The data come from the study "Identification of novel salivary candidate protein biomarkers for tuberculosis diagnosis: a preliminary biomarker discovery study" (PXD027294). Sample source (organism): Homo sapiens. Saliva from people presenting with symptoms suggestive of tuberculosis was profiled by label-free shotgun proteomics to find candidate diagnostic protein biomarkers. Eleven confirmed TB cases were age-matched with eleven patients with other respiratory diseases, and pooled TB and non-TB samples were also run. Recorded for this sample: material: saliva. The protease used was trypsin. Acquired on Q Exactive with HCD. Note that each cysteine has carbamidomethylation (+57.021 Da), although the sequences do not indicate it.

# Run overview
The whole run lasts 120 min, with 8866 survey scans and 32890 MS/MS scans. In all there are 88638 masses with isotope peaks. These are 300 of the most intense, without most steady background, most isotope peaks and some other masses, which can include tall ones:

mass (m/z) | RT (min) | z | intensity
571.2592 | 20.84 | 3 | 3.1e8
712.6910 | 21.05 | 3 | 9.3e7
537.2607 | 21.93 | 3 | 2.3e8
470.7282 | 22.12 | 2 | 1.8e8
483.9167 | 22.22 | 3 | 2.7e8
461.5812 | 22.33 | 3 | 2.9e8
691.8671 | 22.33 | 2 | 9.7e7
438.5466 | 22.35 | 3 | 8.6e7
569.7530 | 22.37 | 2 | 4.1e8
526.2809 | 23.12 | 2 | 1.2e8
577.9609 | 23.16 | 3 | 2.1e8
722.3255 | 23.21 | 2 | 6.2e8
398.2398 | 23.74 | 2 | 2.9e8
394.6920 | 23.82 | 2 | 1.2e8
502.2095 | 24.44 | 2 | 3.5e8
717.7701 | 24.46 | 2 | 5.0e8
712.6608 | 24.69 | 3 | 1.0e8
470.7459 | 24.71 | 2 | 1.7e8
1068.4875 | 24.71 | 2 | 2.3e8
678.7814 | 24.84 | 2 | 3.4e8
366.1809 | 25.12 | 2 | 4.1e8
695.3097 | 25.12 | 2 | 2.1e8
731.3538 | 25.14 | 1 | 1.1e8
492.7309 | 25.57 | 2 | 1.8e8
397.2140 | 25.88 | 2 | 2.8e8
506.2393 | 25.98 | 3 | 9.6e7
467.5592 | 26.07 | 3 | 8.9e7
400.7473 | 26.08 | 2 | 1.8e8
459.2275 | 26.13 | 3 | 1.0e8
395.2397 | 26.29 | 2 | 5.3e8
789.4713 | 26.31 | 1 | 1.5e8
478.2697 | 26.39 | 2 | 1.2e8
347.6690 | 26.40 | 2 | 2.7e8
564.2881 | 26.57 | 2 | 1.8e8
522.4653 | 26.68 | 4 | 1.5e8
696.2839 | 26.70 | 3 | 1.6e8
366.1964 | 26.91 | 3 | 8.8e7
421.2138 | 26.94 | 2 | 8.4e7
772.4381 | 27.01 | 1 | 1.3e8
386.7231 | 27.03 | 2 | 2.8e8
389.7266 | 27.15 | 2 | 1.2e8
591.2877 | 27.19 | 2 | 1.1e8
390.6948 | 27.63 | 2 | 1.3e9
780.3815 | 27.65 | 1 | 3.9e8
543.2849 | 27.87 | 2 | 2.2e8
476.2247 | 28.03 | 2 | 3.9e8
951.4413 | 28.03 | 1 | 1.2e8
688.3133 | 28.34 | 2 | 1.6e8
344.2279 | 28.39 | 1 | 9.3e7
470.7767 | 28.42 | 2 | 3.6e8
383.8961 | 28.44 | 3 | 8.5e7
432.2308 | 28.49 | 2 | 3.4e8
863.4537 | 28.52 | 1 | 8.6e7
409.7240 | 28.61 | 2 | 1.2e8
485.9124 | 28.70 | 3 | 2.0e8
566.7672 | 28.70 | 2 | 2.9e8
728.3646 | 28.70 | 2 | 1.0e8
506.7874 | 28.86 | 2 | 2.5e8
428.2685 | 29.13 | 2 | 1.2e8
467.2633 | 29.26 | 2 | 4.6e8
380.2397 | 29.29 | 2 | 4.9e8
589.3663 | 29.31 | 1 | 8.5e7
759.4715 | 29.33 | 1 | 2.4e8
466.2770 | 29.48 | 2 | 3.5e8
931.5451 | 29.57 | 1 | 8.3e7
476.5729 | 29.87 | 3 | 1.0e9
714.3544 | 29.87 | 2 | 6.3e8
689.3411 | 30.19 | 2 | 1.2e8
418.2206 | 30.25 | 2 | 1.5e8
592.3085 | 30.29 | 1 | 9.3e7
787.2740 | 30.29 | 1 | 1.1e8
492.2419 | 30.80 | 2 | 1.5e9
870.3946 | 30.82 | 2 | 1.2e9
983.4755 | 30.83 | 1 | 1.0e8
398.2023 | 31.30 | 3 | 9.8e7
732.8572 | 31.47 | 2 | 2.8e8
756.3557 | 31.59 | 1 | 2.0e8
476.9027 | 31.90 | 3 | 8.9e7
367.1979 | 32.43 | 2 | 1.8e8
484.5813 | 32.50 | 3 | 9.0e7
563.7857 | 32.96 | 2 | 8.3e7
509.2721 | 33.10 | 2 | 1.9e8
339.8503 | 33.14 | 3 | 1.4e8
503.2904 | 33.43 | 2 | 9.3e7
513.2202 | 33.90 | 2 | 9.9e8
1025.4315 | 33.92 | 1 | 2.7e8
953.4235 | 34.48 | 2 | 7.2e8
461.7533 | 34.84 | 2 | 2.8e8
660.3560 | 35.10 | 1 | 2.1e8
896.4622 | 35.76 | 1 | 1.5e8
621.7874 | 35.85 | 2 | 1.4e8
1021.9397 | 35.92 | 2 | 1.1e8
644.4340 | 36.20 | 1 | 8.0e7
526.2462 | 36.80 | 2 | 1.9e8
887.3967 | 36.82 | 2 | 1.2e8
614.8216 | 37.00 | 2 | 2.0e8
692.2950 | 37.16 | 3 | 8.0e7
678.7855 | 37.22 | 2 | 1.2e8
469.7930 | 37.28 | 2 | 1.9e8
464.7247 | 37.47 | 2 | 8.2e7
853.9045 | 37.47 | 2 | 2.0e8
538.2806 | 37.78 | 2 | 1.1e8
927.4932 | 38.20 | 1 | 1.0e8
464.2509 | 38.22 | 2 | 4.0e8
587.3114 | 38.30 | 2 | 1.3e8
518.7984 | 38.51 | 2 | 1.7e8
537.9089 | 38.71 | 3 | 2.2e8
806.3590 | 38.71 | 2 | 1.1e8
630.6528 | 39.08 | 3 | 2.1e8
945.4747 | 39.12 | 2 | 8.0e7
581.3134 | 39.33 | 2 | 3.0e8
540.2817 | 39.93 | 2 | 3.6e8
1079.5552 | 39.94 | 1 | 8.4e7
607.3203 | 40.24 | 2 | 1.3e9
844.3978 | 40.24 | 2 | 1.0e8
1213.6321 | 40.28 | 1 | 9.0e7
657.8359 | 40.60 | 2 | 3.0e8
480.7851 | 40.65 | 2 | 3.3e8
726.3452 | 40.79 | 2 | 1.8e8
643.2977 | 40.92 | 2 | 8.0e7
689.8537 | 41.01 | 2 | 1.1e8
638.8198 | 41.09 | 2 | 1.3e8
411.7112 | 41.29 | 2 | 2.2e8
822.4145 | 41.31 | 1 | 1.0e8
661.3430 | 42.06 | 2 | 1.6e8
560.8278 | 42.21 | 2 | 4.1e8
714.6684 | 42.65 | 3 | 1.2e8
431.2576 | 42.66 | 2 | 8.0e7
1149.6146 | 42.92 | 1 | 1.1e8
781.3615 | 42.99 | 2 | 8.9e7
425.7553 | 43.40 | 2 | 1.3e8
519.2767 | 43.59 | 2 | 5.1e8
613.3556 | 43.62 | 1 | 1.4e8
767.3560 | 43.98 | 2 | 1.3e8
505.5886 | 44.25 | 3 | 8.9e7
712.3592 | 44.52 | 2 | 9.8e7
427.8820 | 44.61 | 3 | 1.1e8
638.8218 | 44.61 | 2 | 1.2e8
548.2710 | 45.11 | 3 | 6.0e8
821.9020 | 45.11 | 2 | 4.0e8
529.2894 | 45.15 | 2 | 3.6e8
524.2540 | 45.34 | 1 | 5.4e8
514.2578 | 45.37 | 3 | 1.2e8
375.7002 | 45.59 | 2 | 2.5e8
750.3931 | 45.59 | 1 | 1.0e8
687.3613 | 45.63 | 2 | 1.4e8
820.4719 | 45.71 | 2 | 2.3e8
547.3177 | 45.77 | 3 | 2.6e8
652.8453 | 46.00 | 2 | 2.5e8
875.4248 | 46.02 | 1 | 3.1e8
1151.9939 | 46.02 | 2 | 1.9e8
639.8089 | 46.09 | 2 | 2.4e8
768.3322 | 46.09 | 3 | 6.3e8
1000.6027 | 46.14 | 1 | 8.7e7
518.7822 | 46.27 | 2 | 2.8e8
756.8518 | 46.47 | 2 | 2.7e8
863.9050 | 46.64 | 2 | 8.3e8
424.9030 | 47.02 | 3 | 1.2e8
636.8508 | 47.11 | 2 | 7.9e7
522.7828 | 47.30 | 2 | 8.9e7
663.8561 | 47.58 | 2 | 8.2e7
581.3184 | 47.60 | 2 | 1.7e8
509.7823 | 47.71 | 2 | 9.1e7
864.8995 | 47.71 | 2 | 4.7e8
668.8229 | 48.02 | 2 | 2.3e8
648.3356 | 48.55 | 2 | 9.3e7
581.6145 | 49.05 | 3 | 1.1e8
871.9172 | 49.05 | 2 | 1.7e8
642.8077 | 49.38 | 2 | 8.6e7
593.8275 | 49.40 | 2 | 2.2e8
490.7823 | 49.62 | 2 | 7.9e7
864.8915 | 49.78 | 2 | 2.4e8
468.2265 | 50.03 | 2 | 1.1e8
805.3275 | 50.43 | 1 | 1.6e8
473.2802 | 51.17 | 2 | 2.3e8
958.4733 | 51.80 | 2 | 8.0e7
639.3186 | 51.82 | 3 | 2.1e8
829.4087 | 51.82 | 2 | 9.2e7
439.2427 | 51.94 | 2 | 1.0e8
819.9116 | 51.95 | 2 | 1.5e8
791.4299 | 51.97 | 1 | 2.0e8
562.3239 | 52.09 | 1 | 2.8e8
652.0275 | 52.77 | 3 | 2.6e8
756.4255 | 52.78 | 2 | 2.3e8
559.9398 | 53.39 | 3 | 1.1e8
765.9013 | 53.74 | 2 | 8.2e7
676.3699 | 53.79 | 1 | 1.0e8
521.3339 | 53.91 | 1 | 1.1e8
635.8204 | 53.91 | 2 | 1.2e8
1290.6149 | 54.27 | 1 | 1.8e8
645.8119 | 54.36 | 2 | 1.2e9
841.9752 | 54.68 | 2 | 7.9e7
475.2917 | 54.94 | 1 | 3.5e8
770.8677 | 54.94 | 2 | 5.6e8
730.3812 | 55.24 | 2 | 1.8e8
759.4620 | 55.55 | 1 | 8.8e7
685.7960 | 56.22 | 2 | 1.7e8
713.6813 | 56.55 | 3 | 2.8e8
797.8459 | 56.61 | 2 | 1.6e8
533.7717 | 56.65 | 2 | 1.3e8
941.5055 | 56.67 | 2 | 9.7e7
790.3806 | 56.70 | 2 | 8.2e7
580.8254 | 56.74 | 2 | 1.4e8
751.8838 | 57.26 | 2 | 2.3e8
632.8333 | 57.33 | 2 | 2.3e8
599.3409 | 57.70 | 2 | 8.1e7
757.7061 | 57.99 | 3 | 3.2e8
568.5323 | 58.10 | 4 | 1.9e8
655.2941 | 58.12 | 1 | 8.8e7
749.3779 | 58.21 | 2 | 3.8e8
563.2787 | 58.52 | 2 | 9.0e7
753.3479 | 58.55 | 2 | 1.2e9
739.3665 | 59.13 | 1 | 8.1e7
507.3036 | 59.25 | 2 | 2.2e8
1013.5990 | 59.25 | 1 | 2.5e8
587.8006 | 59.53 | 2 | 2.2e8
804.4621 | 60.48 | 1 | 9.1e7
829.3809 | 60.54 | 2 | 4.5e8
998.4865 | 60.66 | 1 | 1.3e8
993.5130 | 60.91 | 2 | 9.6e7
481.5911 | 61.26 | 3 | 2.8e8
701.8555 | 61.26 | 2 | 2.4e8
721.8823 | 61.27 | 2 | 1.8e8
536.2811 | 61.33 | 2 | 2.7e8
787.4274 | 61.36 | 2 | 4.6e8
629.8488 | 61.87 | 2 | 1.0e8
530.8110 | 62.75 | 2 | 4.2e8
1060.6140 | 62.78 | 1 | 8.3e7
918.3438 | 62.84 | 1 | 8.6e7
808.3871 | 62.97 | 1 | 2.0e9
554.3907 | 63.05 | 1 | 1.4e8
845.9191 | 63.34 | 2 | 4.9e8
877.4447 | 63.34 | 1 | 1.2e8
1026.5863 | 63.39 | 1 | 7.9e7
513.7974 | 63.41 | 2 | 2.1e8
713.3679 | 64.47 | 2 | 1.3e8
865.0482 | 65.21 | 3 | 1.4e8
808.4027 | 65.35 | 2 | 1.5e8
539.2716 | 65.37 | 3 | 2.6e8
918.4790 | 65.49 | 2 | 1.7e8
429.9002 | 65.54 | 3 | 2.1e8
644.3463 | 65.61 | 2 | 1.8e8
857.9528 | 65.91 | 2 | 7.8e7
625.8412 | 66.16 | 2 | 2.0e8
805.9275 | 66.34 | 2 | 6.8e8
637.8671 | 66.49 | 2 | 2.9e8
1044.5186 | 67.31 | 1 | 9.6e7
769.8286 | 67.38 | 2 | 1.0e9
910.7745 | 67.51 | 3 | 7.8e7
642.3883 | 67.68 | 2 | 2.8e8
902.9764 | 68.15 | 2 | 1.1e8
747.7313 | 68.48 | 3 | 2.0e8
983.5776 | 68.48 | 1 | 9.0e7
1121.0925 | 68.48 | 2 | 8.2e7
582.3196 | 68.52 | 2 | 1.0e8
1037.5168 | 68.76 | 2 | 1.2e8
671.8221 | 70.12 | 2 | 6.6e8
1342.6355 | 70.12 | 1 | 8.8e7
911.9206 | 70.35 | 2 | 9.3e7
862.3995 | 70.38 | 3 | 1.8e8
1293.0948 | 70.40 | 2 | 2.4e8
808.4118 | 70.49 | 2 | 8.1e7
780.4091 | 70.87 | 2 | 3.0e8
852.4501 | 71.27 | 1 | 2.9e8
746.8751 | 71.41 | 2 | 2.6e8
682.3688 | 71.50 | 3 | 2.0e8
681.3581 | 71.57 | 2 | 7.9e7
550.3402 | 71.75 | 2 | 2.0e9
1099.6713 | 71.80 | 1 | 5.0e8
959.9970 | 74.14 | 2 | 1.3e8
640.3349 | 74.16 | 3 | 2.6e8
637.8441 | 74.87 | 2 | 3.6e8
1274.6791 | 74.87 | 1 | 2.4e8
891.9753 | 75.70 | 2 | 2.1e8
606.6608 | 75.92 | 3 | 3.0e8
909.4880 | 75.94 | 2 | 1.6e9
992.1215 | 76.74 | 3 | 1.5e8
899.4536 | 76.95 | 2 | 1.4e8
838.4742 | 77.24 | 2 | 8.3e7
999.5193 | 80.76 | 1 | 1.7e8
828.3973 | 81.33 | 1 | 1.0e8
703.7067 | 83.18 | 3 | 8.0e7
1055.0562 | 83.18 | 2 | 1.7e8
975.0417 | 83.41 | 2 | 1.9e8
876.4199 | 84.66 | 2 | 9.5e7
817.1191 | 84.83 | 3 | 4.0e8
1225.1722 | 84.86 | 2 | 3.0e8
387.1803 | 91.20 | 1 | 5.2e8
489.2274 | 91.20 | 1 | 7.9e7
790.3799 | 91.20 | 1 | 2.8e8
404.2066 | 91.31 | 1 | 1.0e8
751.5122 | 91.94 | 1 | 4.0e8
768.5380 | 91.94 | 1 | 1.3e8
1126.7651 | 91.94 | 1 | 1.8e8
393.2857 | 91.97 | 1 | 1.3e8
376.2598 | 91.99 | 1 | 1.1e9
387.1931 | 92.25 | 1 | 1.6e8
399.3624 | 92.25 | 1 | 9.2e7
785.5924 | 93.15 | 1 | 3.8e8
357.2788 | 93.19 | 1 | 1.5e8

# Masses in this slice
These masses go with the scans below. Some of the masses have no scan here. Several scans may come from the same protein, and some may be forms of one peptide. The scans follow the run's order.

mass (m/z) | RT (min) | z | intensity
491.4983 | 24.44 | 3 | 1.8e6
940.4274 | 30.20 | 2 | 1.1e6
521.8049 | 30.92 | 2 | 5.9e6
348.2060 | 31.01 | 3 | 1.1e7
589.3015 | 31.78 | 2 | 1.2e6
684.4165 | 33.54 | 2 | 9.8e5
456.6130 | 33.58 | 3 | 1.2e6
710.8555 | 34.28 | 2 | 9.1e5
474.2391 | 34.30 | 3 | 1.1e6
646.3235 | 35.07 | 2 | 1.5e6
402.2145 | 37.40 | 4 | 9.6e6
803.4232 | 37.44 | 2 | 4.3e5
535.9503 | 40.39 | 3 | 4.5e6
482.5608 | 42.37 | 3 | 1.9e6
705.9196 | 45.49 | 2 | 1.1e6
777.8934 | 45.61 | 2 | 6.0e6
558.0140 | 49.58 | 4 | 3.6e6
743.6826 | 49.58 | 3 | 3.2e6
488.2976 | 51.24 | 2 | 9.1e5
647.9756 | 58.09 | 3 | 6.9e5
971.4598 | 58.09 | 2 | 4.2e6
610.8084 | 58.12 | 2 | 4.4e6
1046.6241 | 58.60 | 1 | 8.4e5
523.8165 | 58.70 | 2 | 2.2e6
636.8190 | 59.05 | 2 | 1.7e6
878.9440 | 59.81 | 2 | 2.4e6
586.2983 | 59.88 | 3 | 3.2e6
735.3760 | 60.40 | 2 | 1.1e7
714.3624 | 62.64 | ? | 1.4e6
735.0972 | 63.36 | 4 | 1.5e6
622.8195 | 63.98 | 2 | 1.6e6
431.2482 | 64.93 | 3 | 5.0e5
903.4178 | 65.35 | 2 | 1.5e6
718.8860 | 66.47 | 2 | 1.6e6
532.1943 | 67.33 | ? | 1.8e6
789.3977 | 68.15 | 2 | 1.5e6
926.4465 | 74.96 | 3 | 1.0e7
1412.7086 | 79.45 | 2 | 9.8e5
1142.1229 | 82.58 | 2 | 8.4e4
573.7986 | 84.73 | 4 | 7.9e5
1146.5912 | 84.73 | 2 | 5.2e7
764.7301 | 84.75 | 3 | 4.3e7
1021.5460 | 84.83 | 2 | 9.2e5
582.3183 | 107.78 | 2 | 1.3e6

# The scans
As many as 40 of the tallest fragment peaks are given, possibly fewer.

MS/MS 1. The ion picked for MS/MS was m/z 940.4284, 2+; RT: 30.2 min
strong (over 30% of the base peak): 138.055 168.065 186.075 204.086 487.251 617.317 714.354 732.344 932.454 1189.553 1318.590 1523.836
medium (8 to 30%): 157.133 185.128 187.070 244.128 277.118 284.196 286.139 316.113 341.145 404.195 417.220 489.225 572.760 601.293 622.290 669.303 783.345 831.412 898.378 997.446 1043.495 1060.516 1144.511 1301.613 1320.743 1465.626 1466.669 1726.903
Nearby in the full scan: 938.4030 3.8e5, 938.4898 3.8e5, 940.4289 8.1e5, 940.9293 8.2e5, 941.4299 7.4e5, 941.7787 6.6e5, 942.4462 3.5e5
Assigned peaks:
ion	m/z
y3+ +PCK	404.195
y5+ +GR	617.317
y6+ +D	732.344
y7+ +V	831.412
y8+ +T	932.454
y9+ +Q	1060.516
y10+ +E	1189.553
y11+ +E	1318.590
b3+ +VGE	286.139
y9-NH3+	1043.495
int. GEE	316.113
Proposed sequence: VGEEFEEQTVDGRPCK (99%)
Source protein: Cellular retinoic acid-binding protein 2 (CRABP2, P29373)

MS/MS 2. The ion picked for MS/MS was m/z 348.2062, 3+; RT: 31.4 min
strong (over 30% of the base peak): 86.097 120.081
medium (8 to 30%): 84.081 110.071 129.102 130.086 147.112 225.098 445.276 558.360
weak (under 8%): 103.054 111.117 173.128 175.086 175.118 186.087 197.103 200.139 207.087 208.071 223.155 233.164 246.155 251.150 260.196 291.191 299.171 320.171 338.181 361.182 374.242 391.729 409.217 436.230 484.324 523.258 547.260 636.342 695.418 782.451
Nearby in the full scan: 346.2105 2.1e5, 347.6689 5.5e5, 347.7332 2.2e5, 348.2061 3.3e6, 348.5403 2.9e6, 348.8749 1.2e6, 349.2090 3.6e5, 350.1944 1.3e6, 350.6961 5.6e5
Assigned peaks:
ion	m/z
y1+ +K	147.112
y2+ +I	260.196
y3+ +N	374.242
y4+ +A	445.276
y5+ +L	558.360
y6+ +H	695.418
y7+ +S	782.451
y7++	391.729
y1-H2O+	129.102
y1-NH3+	130.086
a2+	233.164
int. AN	186.087
int. SH-CO	197.103
int. SH-H2O	207.087
int. HL-CO	223.155
int. SH	225.098
int. HL	251.150
int. LAN	299.171
int. ISH-H2O	320.171
int. ISH	338.181
int. SHLA	409.217
int. HLAN	436.230
immonium K-NH3	84.081
immonium L/I	86.097
immonium H	110.071
immonium F	120.081
Proposed sequence: FISHLANIK (99%)
Source protein: Carbonic anhydrase 6 (CA6, P23280)

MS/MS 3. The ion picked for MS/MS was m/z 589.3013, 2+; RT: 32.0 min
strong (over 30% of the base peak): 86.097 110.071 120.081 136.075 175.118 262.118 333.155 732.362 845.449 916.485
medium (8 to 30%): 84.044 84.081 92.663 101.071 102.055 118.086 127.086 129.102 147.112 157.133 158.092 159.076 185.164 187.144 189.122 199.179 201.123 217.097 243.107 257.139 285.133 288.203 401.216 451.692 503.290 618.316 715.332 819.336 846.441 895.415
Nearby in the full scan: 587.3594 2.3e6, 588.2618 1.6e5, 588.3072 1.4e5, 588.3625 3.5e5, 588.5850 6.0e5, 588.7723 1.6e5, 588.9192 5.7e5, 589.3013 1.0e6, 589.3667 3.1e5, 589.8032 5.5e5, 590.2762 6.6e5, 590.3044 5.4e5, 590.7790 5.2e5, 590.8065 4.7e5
Assigned peaks:
ion	m/z
y1+ +R	175.118
y2+ +I	288.203
y5+ +NSE	618.316
y6+ +N	732.362
y7+ +I	845.449
y8+ +A	916.485
b2+ +FN	262.118
b3+ +A	333.155
y1-NH3+	158.092
y6-NH3+	715.332
immonium E-H2O	84.044
immonium L/I	86.097
immonium E	102.055
immonium F	120.081
Proposed sequence: FNAINNSEIR (99%)
Source protein: Leukotriene A-4 hydrolase (LTA4H, P09960)

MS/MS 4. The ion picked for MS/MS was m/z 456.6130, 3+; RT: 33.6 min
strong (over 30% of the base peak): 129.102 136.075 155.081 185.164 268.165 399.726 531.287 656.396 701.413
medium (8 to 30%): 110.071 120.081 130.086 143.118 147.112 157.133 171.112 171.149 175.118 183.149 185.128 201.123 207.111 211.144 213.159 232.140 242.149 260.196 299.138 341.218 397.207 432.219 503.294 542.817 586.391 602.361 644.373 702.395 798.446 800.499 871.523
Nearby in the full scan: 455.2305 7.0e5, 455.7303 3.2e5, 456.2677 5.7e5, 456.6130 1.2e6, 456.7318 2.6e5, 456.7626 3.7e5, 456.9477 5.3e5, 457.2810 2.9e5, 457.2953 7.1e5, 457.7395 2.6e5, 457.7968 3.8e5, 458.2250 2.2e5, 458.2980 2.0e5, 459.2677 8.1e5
Assigned peaks:
ion	m/z
y1+ +K	147.112
y2+ +I	260.196
y6+	656.396
y8+ +SK	871.523
y11++ +AAA	542.817
b2+ +IA	185.128
y1-H2O+	129.102
y1-NH3+	130.086
b13-H2O++	602.361
a2+	157.133
Proposed sequence: IAVAAASKPAVEIK (90%)
Source protein: Cellular retinoic acid-binding protein 2 (CRABP2, P29373)
Further peaks fit a co-eluting peptide: LPGIVAEGR/2 at m/z 456.27, with y1+ 175.118, b2+ 211.144, y2+ 232.140, b3+ 268.165, y4+ 432.219, y5+ 531.287, y6+ 644.373, y8+ 798.446

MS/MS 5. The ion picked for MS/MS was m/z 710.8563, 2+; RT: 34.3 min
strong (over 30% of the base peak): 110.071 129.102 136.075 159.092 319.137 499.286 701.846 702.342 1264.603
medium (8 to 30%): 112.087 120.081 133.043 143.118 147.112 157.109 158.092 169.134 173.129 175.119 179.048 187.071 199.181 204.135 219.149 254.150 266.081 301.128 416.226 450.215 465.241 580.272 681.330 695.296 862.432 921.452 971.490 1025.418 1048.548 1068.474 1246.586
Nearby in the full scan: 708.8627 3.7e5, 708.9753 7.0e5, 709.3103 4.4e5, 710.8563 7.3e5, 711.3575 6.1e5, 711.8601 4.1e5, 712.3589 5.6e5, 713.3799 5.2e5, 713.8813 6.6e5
Assigned peaks:
ion	m/z
y1+ +R	175.119
y4+ +MSG	450.215
y10+	1068.474
y12+ +PV	1264.603
b9+	971.490
b12+ +MSG	1246.586
y1-H2O+	157.109
y1-NH3+	158.092
parent-H2O++	701.846
parent-NH3++	702.342
immonium R-NH3	112.087
Proposed sequence: RPVSSIAMEMSGR (90%)
Source protein: Mucin-21 (MUC21, Q5SSG8)

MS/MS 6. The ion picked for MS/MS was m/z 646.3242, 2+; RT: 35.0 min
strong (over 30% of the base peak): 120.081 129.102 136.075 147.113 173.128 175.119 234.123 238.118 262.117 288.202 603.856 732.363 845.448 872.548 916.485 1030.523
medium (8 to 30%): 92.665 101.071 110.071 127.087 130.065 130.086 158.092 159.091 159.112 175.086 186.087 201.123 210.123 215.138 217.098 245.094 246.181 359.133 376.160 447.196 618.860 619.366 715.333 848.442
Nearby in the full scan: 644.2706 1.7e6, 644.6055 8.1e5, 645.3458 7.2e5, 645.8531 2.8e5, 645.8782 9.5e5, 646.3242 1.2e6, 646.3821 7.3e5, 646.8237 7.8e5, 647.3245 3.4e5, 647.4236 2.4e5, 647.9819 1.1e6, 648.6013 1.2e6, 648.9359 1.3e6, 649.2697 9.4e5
Against scan 3, the neutral mass is about 114.05 Da heavier. Shared peaks include scan 3's y1+, y2+, y6+, y7+ and y8+. Moved by the same mass: that scan's b2+ to 376.160 (b3+ here), b3+ to 447.196 (b4+ here).
Assigned peaks:
ion	m/z
y1+ +R	175.119
y2+ +I	288.202
y6+	732.363
y7+ +I	845.448
y8+ +A	916.485
y9+ +N	1030.523
b2+ +NF	262.117
b3+ +N	376.160
b4+ +A	447.196
y1-NH3+	158.092
y6-NH3+	715.333
b2-NH3+	245.094
b3-NH3+	359.133
a2+	234.123
int. NA	186.087
immonium F	120.081
Proposed sequence: NFNAINNSEIR (99%)
Source protein: Leukotriene A-4 hydrolase (LTA4H, P09960)

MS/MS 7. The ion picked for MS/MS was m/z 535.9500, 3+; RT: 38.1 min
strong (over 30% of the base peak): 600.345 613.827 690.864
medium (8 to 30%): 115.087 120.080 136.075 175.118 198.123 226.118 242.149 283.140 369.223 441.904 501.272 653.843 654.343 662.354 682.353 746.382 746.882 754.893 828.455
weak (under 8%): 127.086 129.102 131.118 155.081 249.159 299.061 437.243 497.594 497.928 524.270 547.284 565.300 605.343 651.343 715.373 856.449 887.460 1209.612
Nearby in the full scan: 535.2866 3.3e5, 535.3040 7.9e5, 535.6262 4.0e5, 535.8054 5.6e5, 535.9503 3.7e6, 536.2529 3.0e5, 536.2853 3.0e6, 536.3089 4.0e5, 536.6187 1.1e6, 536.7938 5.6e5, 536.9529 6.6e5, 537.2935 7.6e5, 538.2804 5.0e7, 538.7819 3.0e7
Assigned peaks:
ion	m/z
y1+ +R	175.118
y3+ +PP	369.223
y8++	437.243
y9++ +Q	501.272
y10++ +Q	565.300
y11++ +P	613.827
y12++ +P	662.354
y12+++	441.904
y13++ +G	690.864
y14++ +Q	754.893
b2+ +PQ	226.118
b3+ +G	283.140
y8-NH3+	856.449
y11-NH3+	1209.612
y12-NH3++	653.843
y13-NH3++	682.353
y14-NH3++	746.382
a2+	198.123
int. GP-CO	127.086
int. GP	155.081
y12-NH3++ M+1	654.343
y14-NH3++ M+1	746.882
Proposed sequence: PQGPPQQGGHPRPPR (90%)

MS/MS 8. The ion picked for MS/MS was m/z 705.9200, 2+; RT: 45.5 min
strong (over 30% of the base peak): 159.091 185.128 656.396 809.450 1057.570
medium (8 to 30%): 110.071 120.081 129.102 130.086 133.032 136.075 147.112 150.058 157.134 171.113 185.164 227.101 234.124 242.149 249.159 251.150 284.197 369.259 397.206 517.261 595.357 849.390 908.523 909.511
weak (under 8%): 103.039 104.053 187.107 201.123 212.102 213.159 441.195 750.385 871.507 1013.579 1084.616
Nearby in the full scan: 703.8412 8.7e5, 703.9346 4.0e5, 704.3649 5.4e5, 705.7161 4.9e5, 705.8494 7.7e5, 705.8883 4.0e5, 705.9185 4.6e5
Assigned peaks:
ion	m/z
y1+ +K	147.112
y6+	656.396
b2+ +IA	185.128
b3+ +V	284.197
y1-H2O+	129.102
y1-NH3+	130.086
a2+	157.134
Proposed sequence: IAVAAASK[Carbamyl]PAVEIK (35%); something else (65%)
Source protein: Cellular retinoic acid-binding protein 2 (CRABP2, P29373), if the peptide is right

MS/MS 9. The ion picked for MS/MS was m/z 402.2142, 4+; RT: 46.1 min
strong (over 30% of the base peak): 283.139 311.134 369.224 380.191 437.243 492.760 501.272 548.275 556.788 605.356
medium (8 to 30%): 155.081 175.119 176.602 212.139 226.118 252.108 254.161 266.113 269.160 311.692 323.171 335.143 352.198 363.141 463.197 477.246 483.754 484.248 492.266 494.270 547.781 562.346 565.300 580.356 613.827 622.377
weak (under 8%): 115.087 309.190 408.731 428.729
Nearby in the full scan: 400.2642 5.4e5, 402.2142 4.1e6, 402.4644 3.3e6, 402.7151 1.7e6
The same neutral mass as scan 7, at another charge, but 8 min later. Recurring here: that scan's b2+, b3+, y1+, y3+, y8++, y9++, y10++ and y11++.
Assigned peaks:
ion	m/z
y1+ +R	175.119
y3+ +PP	369.224
y5+ +PR	622.377
y5++	311.692
y7++ +GH	408.731
y8++ +G	437.243
y9++ +Q	501.272
y10++ +Q	565.300
y11++ +P	613.827
b2+ +PQ	226.118
b3+ +G	283.139
b4+ +P	380.191
b5+ +P	477.246
y2-H2O+	254.161
y3-NH3+	352.198
y3-NH3++	176.602
y5-NH3+	605.356
y8-NH3++	428.729
y9-NH3++	492.760
y10-NH3++	556.788
b3-NH3+	266.113
int. GP	155.081
int. GGH	252.108
int. PPQ	323.171
Proposed sequence: PQGPPQQGGHPRPPR (90%)

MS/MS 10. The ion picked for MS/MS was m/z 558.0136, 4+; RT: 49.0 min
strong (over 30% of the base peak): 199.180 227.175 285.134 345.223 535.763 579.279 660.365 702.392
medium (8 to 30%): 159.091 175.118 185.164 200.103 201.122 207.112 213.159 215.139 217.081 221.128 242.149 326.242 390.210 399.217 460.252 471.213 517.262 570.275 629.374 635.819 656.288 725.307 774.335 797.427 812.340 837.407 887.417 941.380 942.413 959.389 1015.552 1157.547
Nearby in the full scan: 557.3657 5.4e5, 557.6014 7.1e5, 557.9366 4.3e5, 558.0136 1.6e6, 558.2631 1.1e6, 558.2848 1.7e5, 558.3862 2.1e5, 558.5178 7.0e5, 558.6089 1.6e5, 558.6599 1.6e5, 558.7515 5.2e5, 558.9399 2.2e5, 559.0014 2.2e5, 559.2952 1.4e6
Assigned peaks:
ion	m/z
y1+ +R	175.118
y3+ +GI	345.223
y4+ +D	460.252
y6+ +TV	660.365
y7+ +H	797.427
y7++	399.217
y10++ +GSE	535.763
y11+ +S	1157.547
y11++	579.279
y12++ +I	635.819
b2+ +FH	285.134
b3+ +W	471.213
b6+ +GGA	656.288
b9+ +SSE	959.389
y7-H2O++	390.210
y11-H2O++	570.275
b7-H2O+	725.307
b8-H2O+	812.340
b9-H2O+	941.380
int. IS	201.122
int. SE	217.081
immonium W	159.091
Proposed sequence: FHWGGASSEISGSEHTVDGIR (99%)
Source protein: Carbonic anhydrase 6 (CA6, P23280)

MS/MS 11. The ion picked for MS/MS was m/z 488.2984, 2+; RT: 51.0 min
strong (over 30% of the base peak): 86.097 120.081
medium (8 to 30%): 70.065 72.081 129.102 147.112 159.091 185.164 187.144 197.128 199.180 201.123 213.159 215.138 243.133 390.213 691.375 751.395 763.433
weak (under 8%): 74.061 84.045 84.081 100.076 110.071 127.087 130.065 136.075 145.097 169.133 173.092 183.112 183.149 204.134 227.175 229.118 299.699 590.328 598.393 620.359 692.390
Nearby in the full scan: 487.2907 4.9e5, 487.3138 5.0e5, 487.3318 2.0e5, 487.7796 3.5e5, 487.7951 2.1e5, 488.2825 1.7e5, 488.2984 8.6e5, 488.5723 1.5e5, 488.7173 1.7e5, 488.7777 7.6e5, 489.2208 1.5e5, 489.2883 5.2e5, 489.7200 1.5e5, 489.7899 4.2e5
Assigned peaks:
ion	m/z
y1+ +K	147.112
y6+	692.390
y7+ +A	763.433
b2+ +VL	213.159
y1-H2O+	129.102
a2+	185.164
int. VE-CO	201.123
int. VE	229.118
immonium V	72.081
immonium E-H2O	84.045
immonium K-NH3	84.081
immonium L/I	86.097
immonium F	120.081
Proposed sequence: VLAAFVEVK (35%); something else (65%)
Source protein: Carbonic anhydrase 6 (CA6, P23280), if the peptide is right

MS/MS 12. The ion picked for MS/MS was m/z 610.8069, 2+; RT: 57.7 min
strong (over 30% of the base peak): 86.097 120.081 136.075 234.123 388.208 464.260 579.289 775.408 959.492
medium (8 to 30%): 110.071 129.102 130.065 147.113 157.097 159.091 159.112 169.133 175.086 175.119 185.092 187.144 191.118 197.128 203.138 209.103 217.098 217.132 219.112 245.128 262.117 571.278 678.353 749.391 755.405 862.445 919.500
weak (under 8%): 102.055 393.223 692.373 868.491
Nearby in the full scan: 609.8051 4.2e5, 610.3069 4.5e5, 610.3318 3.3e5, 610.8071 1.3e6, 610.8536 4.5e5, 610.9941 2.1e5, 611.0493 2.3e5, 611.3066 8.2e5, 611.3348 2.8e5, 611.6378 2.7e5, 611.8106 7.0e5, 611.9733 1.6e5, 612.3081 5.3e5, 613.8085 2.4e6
Assigned peaks:
ion	m/z
y1+ +R	175.119
y3+ +AF	393.223
y4+ +A	464.260
y5+ +D	579.289
y6+ +V	678.353
y7+ +P	775.408
y7++	388.208
y8+ +S	862.445
y9+ +P	959.492
b2+ +NF	262.117
a2+	234.123
int. PS-CO	157.097
int. PV-CO	169.133
int. PS	185.092
int. AF-CO	191.118
int. PV	197.128
int. FP-CO	217.132
int. AF	219.112
int. FP	245.128
immonium F	120.081
Proposed sequence: NFPSPVDAAFR (99%)
Source protein: Hemopexin (HPX, P02790)

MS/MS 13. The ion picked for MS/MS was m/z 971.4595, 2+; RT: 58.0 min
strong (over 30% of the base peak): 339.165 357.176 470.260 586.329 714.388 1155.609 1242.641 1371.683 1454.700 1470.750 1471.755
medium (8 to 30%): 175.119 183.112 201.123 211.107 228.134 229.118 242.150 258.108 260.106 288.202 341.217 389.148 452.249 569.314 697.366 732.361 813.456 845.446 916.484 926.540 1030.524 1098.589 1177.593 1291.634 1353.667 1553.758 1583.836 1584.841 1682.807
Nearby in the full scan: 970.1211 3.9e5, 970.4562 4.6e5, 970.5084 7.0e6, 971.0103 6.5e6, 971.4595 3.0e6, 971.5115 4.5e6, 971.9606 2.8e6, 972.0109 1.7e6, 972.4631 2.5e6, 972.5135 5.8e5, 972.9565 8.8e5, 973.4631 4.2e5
Compared with scan 6, the neutral mass is about 650.27 Da heavier. Recurring here: that scan's y1+, y2+, y6+, y7+, y8+ and y9+.
Assigned peaks:
ion	m/z
y1+ +R	175.119
y2+ +I	288.202
y6+	732.361
y7+ +I	845.446
y8+ +A	916.484
y9+ +N	1030.524
y10+ +F	1177.593
y11+ +N	1291.634
y12+ +Y	1454.700
y13+ +V	1553.758
y14+ +E	1682.807
b2+ +MQ	260.106
b3+ +E	389.148
int. QEV-H2O	339.165
int. QEV	357.176
Proposed sequence: MQEVYNFNAINNSEIR (99%)
Source protein: Leukotriene A-4 hydrolase (LTA4H, P09960)

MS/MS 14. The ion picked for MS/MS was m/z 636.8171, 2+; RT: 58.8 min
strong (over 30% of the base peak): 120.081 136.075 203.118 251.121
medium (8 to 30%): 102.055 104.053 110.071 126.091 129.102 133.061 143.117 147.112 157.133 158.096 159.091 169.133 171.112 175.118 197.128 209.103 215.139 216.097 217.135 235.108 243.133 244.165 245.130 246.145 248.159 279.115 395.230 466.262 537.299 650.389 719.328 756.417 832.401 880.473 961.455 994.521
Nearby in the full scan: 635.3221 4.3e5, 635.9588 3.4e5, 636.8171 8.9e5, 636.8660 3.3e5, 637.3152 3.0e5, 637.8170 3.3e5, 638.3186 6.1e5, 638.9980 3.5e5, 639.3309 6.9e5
Assigned peaks:
ion	m/z
y1+ +K	147.112
y2+ +T	248.159
y3+ +F	395.230
y4+ +A	466.262
y5+ +A	537.299
y6+ +L	650.389
y8+ +TE	880.473
y9+ +N	994.521
b2+ +FM	279.115
y1-H2O+	129.102
a2+	251.121
immonium E	102.055
immonium M	104.053
immonium F	120.081
Proposed sequence: FMNTELAAFTK (99%)
Source protein: Protein S100-A11 (S100A11, P31949)

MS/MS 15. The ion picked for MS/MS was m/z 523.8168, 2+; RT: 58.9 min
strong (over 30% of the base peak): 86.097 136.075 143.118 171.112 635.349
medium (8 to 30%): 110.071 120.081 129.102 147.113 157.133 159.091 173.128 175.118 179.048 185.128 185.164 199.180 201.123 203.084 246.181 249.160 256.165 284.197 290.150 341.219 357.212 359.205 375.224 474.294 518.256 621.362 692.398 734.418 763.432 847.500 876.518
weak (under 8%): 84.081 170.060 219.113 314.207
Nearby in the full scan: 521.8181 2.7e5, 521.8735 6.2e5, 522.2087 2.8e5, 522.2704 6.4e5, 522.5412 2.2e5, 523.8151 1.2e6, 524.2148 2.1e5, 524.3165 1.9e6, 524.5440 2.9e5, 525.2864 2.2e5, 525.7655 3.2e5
Assigned peaks:
ion	m/z
y1+ +K	147.113
y2+ +V	246.181
y3+ +E	375.224
y4+ +V	474.294
y5+ +F	621.362
y6+ +A	692.398
y7+ +A	763.432
y8+ +L	876.518
b2+ +AV	171.112
b3+ +L	284.197
y1-H2O+	129.102
y3-H2O+	357.212
a2+	143.118
int. LA-CO	157.133
int. LA	185.128
int. AF	219.113
int. LAA	256.165
int. AAF	290.150
immonium K-NH3	84.081
immonium L/I	86.097
immonium F	120.081
Proposed sequence: AVLAAFVEVK (99%)
Source protein: Carbonic anhydrase 6 (CA6, P23280)

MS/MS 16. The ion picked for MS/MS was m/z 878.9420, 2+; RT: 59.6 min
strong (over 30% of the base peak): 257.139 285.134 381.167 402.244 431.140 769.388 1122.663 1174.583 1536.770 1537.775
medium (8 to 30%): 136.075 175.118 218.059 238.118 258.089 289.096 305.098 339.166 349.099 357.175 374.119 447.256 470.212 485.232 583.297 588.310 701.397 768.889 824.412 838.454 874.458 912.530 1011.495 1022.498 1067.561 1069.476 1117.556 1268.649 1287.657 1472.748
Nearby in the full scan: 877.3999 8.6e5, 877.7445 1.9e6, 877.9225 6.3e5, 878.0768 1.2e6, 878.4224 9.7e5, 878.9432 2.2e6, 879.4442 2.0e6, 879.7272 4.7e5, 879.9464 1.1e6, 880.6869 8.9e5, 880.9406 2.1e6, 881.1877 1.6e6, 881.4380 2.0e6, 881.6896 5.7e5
Assigned peaks:
ion	m/z
y4+	447.256
y8+	874.458
y10+ +GW	1117.556
y11+ +G	1174.583
y12+ +L	1287.657
y14+ +NA	1472.748
b2+ +HF	285.134
b4+ +NA	470.212
b5+ +L	583.297
b10+	1069.476
b3-H2O+	381.167
a2+	257.139
int. ELQN	485.232
Proposed sequence: HFNALGGWGELQNSVK (90%)
Source protein: Leukotriene A-4 hydrolase (LTA4H, P09960)

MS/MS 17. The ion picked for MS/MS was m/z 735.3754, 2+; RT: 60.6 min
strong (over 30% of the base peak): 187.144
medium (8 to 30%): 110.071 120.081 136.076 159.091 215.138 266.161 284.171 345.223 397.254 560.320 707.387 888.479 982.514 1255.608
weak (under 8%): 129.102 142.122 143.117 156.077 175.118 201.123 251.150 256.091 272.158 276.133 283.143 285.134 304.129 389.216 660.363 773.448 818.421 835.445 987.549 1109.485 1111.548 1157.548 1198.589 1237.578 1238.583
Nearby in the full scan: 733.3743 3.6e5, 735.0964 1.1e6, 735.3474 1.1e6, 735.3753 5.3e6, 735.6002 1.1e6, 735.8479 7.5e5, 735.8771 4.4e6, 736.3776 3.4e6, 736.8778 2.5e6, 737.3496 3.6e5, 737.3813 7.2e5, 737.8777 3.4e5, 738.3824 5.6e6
Assigned peaks:
ion	m/z
y2+ +HK	284.171
y3+ +L	397.254
y4+ +Y	560.320
y5+ +F	707.387
y6+ +Q	835.445
y7+ +F	982.514
y8+ +E	1111.548
y9+ +S	1198.589
y10+ +G	1255.608
b2+ +TL	215.138
b3+ +G	272.158
y1-H2O+	129.102
y2-H2O+	266.161
y6-NH3+	818.421
y10-NH3+	1238.583
a2+	187.144
int. LH	251.150
int. FQ	276.133
immonium H	110.071
immonium F	120.081
immonium Y	136.076
Proposed sequence: TLGSEFQFYLHK (99%)
Source protein: Carbonic anhydrase 6 (CA6, P23280)

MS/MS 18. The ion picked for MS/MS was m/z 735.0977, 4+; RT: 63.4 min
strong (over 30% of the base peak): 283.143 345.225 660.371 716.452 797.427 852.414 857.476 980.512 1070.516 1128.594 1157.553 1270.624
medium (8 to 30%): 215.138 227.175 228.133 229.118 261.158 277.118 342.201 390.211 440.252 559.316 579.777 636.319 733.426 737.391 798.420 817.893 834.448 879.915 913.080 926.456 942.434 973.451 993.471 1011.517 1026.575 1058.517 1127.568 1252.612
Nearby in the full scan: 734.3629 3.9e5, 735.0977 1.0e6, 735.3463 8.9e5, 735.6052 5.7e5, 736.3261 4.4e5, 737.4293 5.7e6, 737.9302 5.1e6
Against scan 10, the neutral mass is about 708.34 Da heavier. Shared peaks include that scan's y3+, y6+, y7+ and y11+. Moved by the same mass: scan 10's b2+ to 993.471 (b8+ here).
Assigned peaks:
ion	m/z
y3+ +GIR	345.225
y5+ +VD	559.316
y6+ +T	660.371
y7+ +H	797.427
y8+ +E	926.456
y10+ +GS	1070.516
y11+ +S	1157.553
y12+ +I	1270.624
y18++	879.915
b8+	993.471
y7-H2O++	390.211
y12-H2O+	1252.612
Proposed sequence: IAQQMHFHWGGASSEISGSEHTVDGIR (90%)
Source protein: Carbonic anhydrase 6 (CA6, P23280)

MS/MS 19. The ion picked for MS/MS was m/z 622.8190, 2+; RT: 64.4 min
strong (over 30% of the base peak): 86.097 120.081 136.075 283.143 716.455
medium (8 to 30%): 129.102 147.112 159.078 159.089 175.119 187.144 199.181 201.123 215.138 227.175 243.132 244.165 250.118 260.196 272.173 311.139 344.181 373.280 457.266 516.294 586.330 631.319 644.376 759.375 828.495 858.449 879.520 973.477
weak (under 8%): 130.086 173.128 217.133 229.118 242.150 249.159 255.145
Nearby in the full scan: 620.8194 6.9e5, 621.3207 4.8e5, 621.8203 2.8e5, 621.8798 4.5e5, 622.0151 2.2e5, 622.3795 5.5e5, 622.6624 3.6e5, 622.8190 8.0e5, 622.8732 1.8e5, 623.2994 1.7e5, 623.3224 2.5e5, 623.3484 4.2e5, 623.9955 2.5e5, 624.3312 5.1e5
Assigned peaks:
ion	m/z
y1+ +R	175.119
y2+ +P	272.173
y4+ +ML	516.294
y5+ +D	631.319
y6+ +Q	759.375
y7+ +V	858.449
b2+ +TG	159.078
b9+	973.477
y2-NH3+	255.145
a3+	244.165
immonium L/I	86.097
Proposed sequence: TGLDVQDMLPR (99%)
Source protein: Carbonic anhydrase 6 (CA6, P23280)

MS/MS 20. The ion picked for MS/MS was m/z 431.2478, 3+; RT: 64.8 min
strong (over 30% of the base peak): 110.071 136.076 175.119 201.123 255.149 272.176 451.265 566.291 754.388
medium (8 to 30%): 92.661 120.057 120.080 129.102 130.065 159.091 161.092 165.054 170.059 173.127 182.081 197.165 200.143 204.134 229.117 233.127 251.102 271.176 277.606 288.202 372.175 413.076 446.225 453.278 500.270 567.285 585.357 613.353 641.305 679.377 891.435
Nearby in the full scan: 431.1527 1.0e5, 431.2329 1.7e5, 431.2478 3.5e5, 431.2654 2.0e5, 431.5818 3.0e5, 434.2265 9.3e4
Assigned peaks:
ion	m/z
y1+ +R	175.119
y2+ +L	288.202
y3+ +Y	451.265
y4+ +D	566.291
y5+ +L	679.377
b4+	500.270
b5+ +I	613.353
y2-NH3+	271.176
a5+	585.357
int. IEE	372.175
immonium Y	136.076
Proposed sequence: KIEEILDYLR (99%)
Source protein: Carbonic anhydrase 6 (CA6, P23280)

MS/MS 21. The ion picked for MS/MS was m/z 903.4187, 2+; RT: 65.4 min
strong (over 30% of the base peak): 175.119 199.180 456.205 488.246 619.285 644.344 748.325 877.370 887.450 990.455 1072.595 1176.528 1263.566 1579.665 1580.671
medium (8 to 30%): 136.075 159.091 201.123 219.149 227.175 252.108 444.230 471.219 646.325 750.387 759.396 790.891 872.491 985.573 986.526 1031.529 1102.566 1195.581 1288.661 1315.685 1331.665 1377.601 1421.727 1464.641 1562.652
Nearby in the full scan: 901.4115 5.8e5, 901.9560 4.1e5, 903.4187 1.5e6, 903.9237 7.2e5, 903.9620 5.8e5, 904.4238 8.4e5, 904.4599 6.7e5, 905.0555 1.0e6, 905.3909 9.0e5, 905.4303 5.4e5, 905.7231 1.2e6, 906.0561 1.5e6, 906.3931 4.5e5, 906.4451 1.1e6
Assigned peaks:
ion	m/z
y1+ +R	175.119
y4+ +PSE	488.246
y5+ +M	619.285
y6+ +E	748.325
y7+ +E	877.370
y8+ +I	990.455
y9+ +W	1176.528
y10+ +S	1263.566
y11+ +N	1377.601
y12+ +S	1464.641
y13+ +D	1579.665
b2+ +LL	227.175
y4-NH3+	471.219
y13-NH3+	1562.652
a2+	199.180
immonium W	159.091
y13+ M+1	1580.671
Proposed sequence: LLDSNSWIEEMPSER (99%)
Source protein: Complement C4-B (C4B, P0C0L5) (or a close relative)

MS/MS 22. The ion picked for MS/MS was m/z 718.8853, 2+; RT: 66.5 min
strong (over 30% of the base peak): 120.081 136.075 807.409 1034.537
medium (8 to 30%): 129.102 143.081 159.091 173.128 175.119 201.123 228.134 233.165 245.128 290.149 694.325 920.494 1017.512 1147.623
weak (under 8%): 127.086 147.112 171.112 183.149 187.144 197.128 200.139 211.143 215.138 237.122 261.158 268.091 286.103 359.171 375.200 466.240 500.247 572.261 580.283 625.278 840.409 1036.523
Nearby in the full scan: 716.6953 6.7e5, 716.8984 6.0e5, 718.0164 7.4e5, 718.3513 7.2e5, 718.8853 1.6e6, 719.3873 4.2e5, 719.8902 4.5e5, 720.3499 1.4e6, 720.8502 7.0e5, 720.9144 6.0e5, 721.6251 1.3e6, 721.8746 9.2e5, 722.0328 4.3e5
Assigned peaks:
ion	m/z
y1+ +R	175.119
y3+ +YQ	466.240
y4+ +N	580.283
y5+ +N	694.325
y6+ +L	807.409
y7+ +L	920.494
y8+ +N	1034.537
y9+ +I	1147.623
b2+ +AA	143.081
b3+ +F	290.149
y8-NH3+	1017.512
b5-NH3+	500.247
int. IN-CO	200.139
int. IN	228.134
int. FI-CO	233.165
int. FI	261.158
int. FIN	375.200
immonium F	120.081
immonium Y	136.075
Proposed sequence: AAFINLLNNYQR (99%)
Source protein: Uridylate-specific endoribonuclease (ENDOU, P21128)

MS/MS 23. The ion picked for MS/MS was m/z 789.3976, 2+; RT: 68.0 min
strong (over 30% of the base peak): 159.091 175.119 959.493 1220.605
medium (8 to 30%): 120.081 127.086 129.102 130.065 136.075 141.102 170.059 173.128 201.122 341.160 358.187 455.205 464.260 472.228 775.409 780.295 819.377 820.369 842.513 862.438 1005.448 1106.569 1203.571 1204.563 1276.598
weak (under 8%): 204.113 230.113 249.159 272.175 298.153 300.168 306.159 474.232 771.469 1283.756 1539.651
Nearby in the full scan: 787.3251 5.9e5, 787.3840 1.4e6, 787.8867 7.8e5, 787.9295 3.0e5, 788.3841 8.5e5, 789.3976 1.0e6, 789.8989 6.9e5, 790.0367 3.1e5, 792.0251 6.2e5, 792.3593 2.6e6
Relative to scan 12, the neutral mass is about 357.18 Da heavier. Shared peaks include scan 12's y1+, y4+, y7+, y8+ and y9+.
Assigned peaks:
ion	m/z
y1+ +R	175.119
y4+ +AAF	464.260
y7+ +PVD	775.409
y8+ +S	862.438
y9+ +P	959.493
y10+ +F	1106.569
y11+ +N	1220.605
b2+ +WK[Carbamyl]	358.187
b3+ +N	472.228
y11-NH3+	1203.571
b2-NH3+	341.160
b3-NH3+	455.205
immonium F	120.081
immonium W	159.091
Proposed sequence: WK[Carbamyl]NFPSPVDAAFR (90%)
Source protein: Hemopexin (HPX, P02790)

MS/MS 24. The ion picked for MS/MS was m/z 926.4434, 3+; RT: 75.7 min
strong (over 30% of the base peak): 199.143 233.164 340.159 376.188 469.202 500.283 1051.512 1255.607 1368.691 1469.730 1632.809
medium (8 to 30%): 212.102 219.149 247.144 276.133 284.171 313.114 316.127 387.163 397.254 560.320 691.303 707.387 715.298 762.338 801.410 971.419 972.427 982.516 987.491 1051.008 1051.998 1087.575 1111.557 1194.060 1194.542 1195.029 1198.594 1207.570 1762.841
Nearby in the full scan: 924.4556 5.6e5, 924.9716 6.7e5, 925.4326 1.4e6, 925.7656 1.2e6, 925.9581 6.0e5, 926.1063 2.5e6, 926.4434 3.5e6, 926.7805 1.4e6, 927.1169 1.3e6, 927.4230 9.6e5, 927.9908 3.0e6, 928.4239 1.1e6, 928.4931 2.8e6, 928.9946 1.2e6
Against scan 17, this peptide measures about 1307.57 Da heavier. Shared peaks include scan 17's y2+, y3+, y4+, y5+, y7+, y8+, y9+ and y10+.
Assigned peaks:
ion	m/z
y2+ +HK	284.171
y3+ +L	397.254
y4+ +Y	560.320
y5+ +F	707.387
y7+ +FQ	982.516
y8+ +E	1111.557
y9+ +S	1198.594
y10+ +G	1255.607
y11+ +L	1368.691
y12+ +T	1469.730
y13+ +Y	1632.809
y17++	1051.008
b2+ +VV	199.143
int. PNQ	340.159
int. PNQE	469.202
y17++ M+1	1051.512
Proposed sequence: VVESN[Deamidated]FPNQEYTLGSEFQFYLHK (60%); VVESNFPNQEYTLGSEFQFYLHK at M+1 (15%); VVESNFPN[Deamidated]QEYTLGSEFQFYLHK (15%)
Source protein: Carbonic anhydrase 6 (CA6, P23280)

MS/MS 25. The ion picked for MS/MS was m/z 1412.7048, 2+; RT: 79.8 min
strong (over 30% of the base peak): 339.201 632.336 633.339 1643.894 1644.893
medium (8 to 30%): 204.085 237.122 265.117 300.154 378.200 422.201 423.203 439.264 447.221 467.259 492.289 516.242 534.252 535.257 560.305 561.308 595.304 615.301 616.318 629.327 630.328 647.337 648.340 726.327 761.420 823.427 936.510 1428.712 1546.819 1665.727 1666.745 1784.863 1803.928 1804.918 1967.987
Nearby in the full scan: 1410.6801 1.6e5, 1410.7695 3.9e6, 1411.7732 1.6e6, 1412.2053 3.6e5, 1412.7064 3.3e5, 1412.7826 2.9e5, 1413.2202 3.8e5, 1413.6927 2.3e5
Assigned peaks: nothing assigned
Proposed sequence: none found

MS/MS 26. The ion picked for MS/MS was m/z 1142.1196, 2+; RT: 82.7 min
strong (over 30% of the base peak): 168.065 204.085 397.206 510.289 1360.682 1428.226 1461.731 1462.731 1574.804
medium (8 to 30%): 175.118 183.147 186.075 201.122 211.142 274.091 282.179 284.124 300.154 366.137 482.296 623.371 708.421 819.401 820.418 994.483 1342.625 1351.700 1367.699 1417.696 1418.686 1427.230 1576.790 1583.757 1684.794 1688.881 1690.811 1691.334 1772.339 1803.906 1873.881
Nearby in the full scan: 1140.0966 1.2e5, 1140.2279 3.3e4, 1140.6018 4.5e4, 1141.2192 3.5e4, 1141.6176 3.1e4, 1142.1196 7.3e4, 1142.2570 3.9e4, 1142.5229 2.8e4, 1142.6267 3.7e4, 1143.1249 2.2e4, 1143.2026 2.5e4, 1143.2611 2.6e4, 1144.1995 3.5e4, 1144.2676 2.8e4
Assigned peaks:
ion	m/z
y1+ +R	175.118
y12+	1360.682
y13+ +T	1461.731
y14+ +I	1574.804
b7+	708.421
int. PLA	282.179
int. LAD	300.154
int. PLAD	397.206
int. PLADI	510.289
int. PLADII	623.371
y13+ M+1	1462.731
Proposed sequence: VVPLADIITPNQFEAELLSGR at M+1 (30%); something else (70%)
Source protein: Pyridoxal kinase (PDXK, O00764), if the peptide is right

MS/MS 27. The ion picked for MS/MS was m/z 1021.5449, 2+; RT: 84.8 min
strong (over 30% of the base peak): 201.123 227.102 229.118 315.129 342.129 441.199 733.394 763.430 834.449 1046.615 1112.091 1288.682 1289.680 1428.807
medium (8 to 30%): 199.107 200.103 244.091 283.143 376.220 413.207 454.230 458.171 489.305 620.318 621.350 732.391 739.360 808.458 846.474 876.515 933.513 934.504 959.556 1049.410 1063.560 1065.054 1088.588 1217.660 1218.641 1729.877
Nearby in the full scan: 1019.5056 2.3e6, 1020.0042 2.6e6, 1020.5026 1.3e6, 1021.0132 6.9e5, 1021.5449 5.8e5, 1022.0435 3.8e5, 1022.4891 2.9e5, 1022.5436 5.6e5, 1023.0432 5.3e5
Relative to scan 15, this peptide measures about 995.46 Da heavier. Recurring here: that scan's y5+, y7+ and y8+.
Assigned peaks:
ion	m/z
y5+	621.350
y7+ +AA	763.430
y8+ +L	876.515
y10+ +AV	1046.615
y14+	1428.807
b2+ +DI	229.118
a2+	201.123
int. AQD	315.129
int. PDGLA	454.230
Proposed sequence: DIAQDAPDGLAVLAAFVEVK (85%); something else (15%)
Source protein: Carbonic anhydrase 6 (CA6, P23280)

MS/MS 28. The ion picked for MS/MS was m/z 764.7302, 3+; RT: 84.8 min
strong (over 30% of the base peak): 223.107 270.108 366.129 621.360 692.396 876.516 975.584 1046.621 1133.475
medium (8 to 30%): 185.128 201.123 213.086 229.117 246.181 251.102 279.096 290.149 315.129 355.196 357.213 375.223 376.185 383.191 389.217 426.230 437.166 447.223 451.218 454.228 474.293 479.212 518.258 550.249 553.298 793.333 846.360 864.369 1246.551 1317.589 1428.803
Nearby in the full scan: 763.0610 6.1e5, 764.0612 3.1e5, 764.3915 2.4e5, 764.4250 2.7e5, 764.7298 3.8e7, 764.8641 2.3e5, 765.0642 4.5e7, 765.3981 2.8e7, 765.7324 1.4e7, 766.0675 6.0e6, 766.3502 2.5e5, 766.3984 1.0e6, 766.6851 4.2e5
Against scan 27, this peptide measures about 250.09 Da heavier. Shared peaks include that scan's y5+, y8+, y10+ and y14+. Moved by the same mass: scan 27's b2+ to 479.212 (b4+ here).
Assigned peaks:
ion	m/z
y2+ +VK	246.181
y3+ +E	375.223
y4+ +V	474.293
y5+ +F	621.360
y6+ +A	692.396
y8+ +LA	876.516
y9+ +V	975.584
y10+ +A	1046.621
y14+	1428.803
b2+ +SY	251.102
b3+ +D	366.129
b4+ +I	479.212
b5+ +A	550.249
b7+ +QD	793.333
b8+ +A	864.369
b11+ +PDG	1133.475
b12+ +L	1246.551
b13+ +A	1317.589
y3-H2O+	357.213
b8-H2O+	846.360
a2+	223.107
a4+	451.218
int. IA	185.128
int. DI-CO	201.123
int. PD	213.086
int. DI	229.117
int. PDG	270.108
int. YD	279.096
int. AAF	290.149
int. AQD	315.129
int. FVE	376.185
int. PDGL	383.191
int. AAFV	389.217
int. AFVE	447.223
int. PDGLA	454.228
int. PDGLAV	553.298
Proposed sequence: SYDIAQDAPDGLAVLAAFVEVK (99%)
Source protein: Carbonic anhydrase 6 (CA6, P23280)

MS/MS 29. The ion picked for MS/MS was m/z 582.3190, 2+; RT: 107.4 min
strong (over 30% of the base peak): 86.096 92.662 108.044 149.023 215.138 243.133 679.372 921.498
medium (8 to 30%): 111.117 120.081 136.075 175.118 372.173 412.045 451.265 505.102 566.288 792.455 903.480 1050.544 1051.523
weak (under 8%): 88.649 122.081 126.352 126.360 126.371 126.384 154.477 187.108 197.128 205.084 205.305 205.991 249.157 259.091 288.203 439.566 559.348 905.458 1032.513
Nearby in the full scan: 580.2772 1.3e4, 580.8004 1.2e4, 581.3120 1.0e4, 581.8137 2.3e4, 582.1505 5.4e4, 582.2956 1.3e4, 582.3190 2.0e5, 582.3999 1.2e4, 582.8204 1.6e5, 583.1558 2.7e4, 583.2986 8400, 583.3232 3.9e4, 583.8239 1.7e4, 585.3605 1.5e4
Compared with scan 20, this peptide measures about 128.10 Da lighter. The peaks in common include scan 20's y1+, y2+, y3+, y4+ and y5+. Moved by the same mass: scan 20's b4+ to 372.173 (b3+ here).
Assigned peaks:
ion	m/z
y1+ +R	175.118
y2+ +L	288.203
y3+ +Y	451.265
y4+ +D	566.288
y5+ +L	679.372
y6+ +I	792.455
y7+ +E	921.498
y8+ +E	1050.544
b2+ +IE	243.133
b3+ +E	372.173
y7-H2O+	903.480
y8-H2O+	1032.513
a2+	215.138
int. EE	259.091
immonium L/I	86.096
immonium Y	136.075
Proposed sequence: IEEILDYLR (99%)
Source protein: Carbonic anhydrase 6 (CA6, P23280)

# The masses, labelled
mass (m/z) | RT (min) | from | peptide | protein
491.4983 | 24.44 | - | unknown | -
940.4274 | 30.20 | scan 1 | VGEEFEEQTVDGRPCK | CRABP2
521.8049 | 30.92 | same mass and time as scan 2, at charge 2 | FISHLANIK | CA6
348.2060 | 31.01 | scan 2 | FISHLANIK | CA6
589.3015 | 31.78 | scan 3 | FNAINNSEIR | LTA4H
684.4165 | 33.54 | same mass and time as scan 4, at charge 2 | IAVAAASKPAVEIK | CRABP2
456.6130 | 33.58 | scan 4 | IAVAAASKPAVEIK | CRABP2
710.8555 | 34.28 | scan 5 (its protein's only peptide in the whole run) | RPVSSIAMEMSGR | MUC21 (rests on one peptide)
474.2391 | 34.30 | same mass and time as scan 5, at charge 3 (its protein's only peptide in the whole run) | RPVSSIAMEMSGR | MUC21 (rests on one peptide)
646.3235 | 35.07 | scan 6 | NFNAINNSEIR | LTA4H
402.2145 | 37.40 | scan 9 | PQGPPQQGGHPRPPR | -
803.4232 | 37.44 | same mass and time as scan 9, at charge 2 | PQGPPQQGGHPRPPR | -
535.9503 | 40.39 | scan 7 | PQGPPQQGGHPRPPR | -
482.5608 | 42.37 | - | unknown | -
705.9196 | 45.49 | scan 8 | IAVAAASK[Carbamyl]PAVEIK (only a guess) | CRABP2, if the peptide is right
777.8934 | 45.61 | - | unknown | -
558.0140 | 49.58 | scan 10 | FHWGGASSEISGSEHTVDGIR | CA6
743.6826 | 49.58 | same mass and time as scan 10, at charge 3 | FHWGGASSEISGSEHTVDGIR | CA6
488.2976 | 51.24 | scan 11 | VLAAFVEVK (only a guess) | CA6, if the peptide is right
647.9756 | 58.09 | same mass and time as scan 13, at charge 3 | MQEVYNFNAINNSEIR | LTA4H
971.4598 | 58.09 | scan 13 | MQEVYNFNAINNSEIR | LTA4H
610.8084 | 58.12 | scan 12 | NFPSPVDAAFR | HPX
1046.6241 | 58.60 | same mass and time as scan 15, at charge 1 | AVLAAFVEVK | CA6
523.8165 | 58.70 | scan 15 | AVLAAFVEVK | CA6
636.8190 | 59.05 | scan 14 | FMNTELAAFTK | S100A11
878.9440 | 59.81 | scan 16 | HFNALGGWGELQNSVK | LTA4H
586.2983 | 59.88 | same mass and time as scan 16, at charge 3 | HFNALGGWGELQNSVK | LTA4H
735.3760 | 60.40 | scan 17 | TLGSEFQFYLHK | CA6
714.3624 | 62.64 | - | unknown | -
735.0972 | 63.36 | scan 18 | IAQQMHFHWGGASSEISGSEHTVDGIR | CA6
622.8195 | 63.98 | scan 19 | TGLDVQDMLPR | CA6
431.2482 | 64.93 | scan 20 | KIEEILDYLR | CA6
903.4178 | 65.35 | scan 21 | LLDSNSWIEEMPSER | C4B (or a close relative)
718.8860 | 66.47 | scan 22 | AAFINLLNNYQR | ENDOU
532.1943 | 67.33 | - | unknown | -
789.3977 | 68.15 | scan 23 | WK[Carbamyl]NFPSPVDAAFR | HPX
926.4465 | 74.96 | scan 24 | VVESN[Deamidated]FPNQEYTLGSEFQFYLHK (modification uncertain) | CA6
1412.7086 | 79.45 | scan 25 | unknown | -
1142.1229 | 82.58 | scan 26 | VVPLADIITPNQFEAELLSGR at M+1 (only a guess) | PDXK, if the peptide is right
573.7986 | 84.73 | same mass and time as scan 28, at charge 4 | SYDIAQDAPDGLAVLAAFVEVK | CA6
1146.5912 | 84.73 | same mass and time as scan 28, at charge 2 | SYDIAQDAPDGLAVLAAFVEVK | CA6
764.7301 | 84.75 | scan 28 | SYDIAQDAPDGLAVLAAFVEVK | CA6
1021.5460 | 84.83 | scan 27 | DIAQDAPDGLAVLAAFVEVK | CA6
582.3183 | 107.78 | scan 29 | IEEILDYLR | CA6

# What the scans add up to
- Scans 1 and 4: 2 peptides of Cellular retinoic acid-binding protein 2 (CRABP2, P29373). These scans cover residues 32-45 and 68-83 of its 138 residues. Scan 8 may belong here too.
- Scans 2, 10, 15, 17, 18, 19, 20, 24, 27, 28 and 29: 11 peptides of Carbonic anhydrase 6 (CA6, P23280). These scans cover residues 106-132, 148-169, 180-188, 197-207 and 273-304 of its 308 residues. Scan 11 may belong here too.
- Scans 3, 6, 13 and 16: 4 peptides of Leukotriene A-4 hydrolase (LTA4H, P09960). These scans cover residues 340-355 and 521-536 of its 611 residues.
- Scans 12 and 23: 2 peptides of Hemopexin (HPX, P02790). These scans cover residues 90-102 of its 462 residues.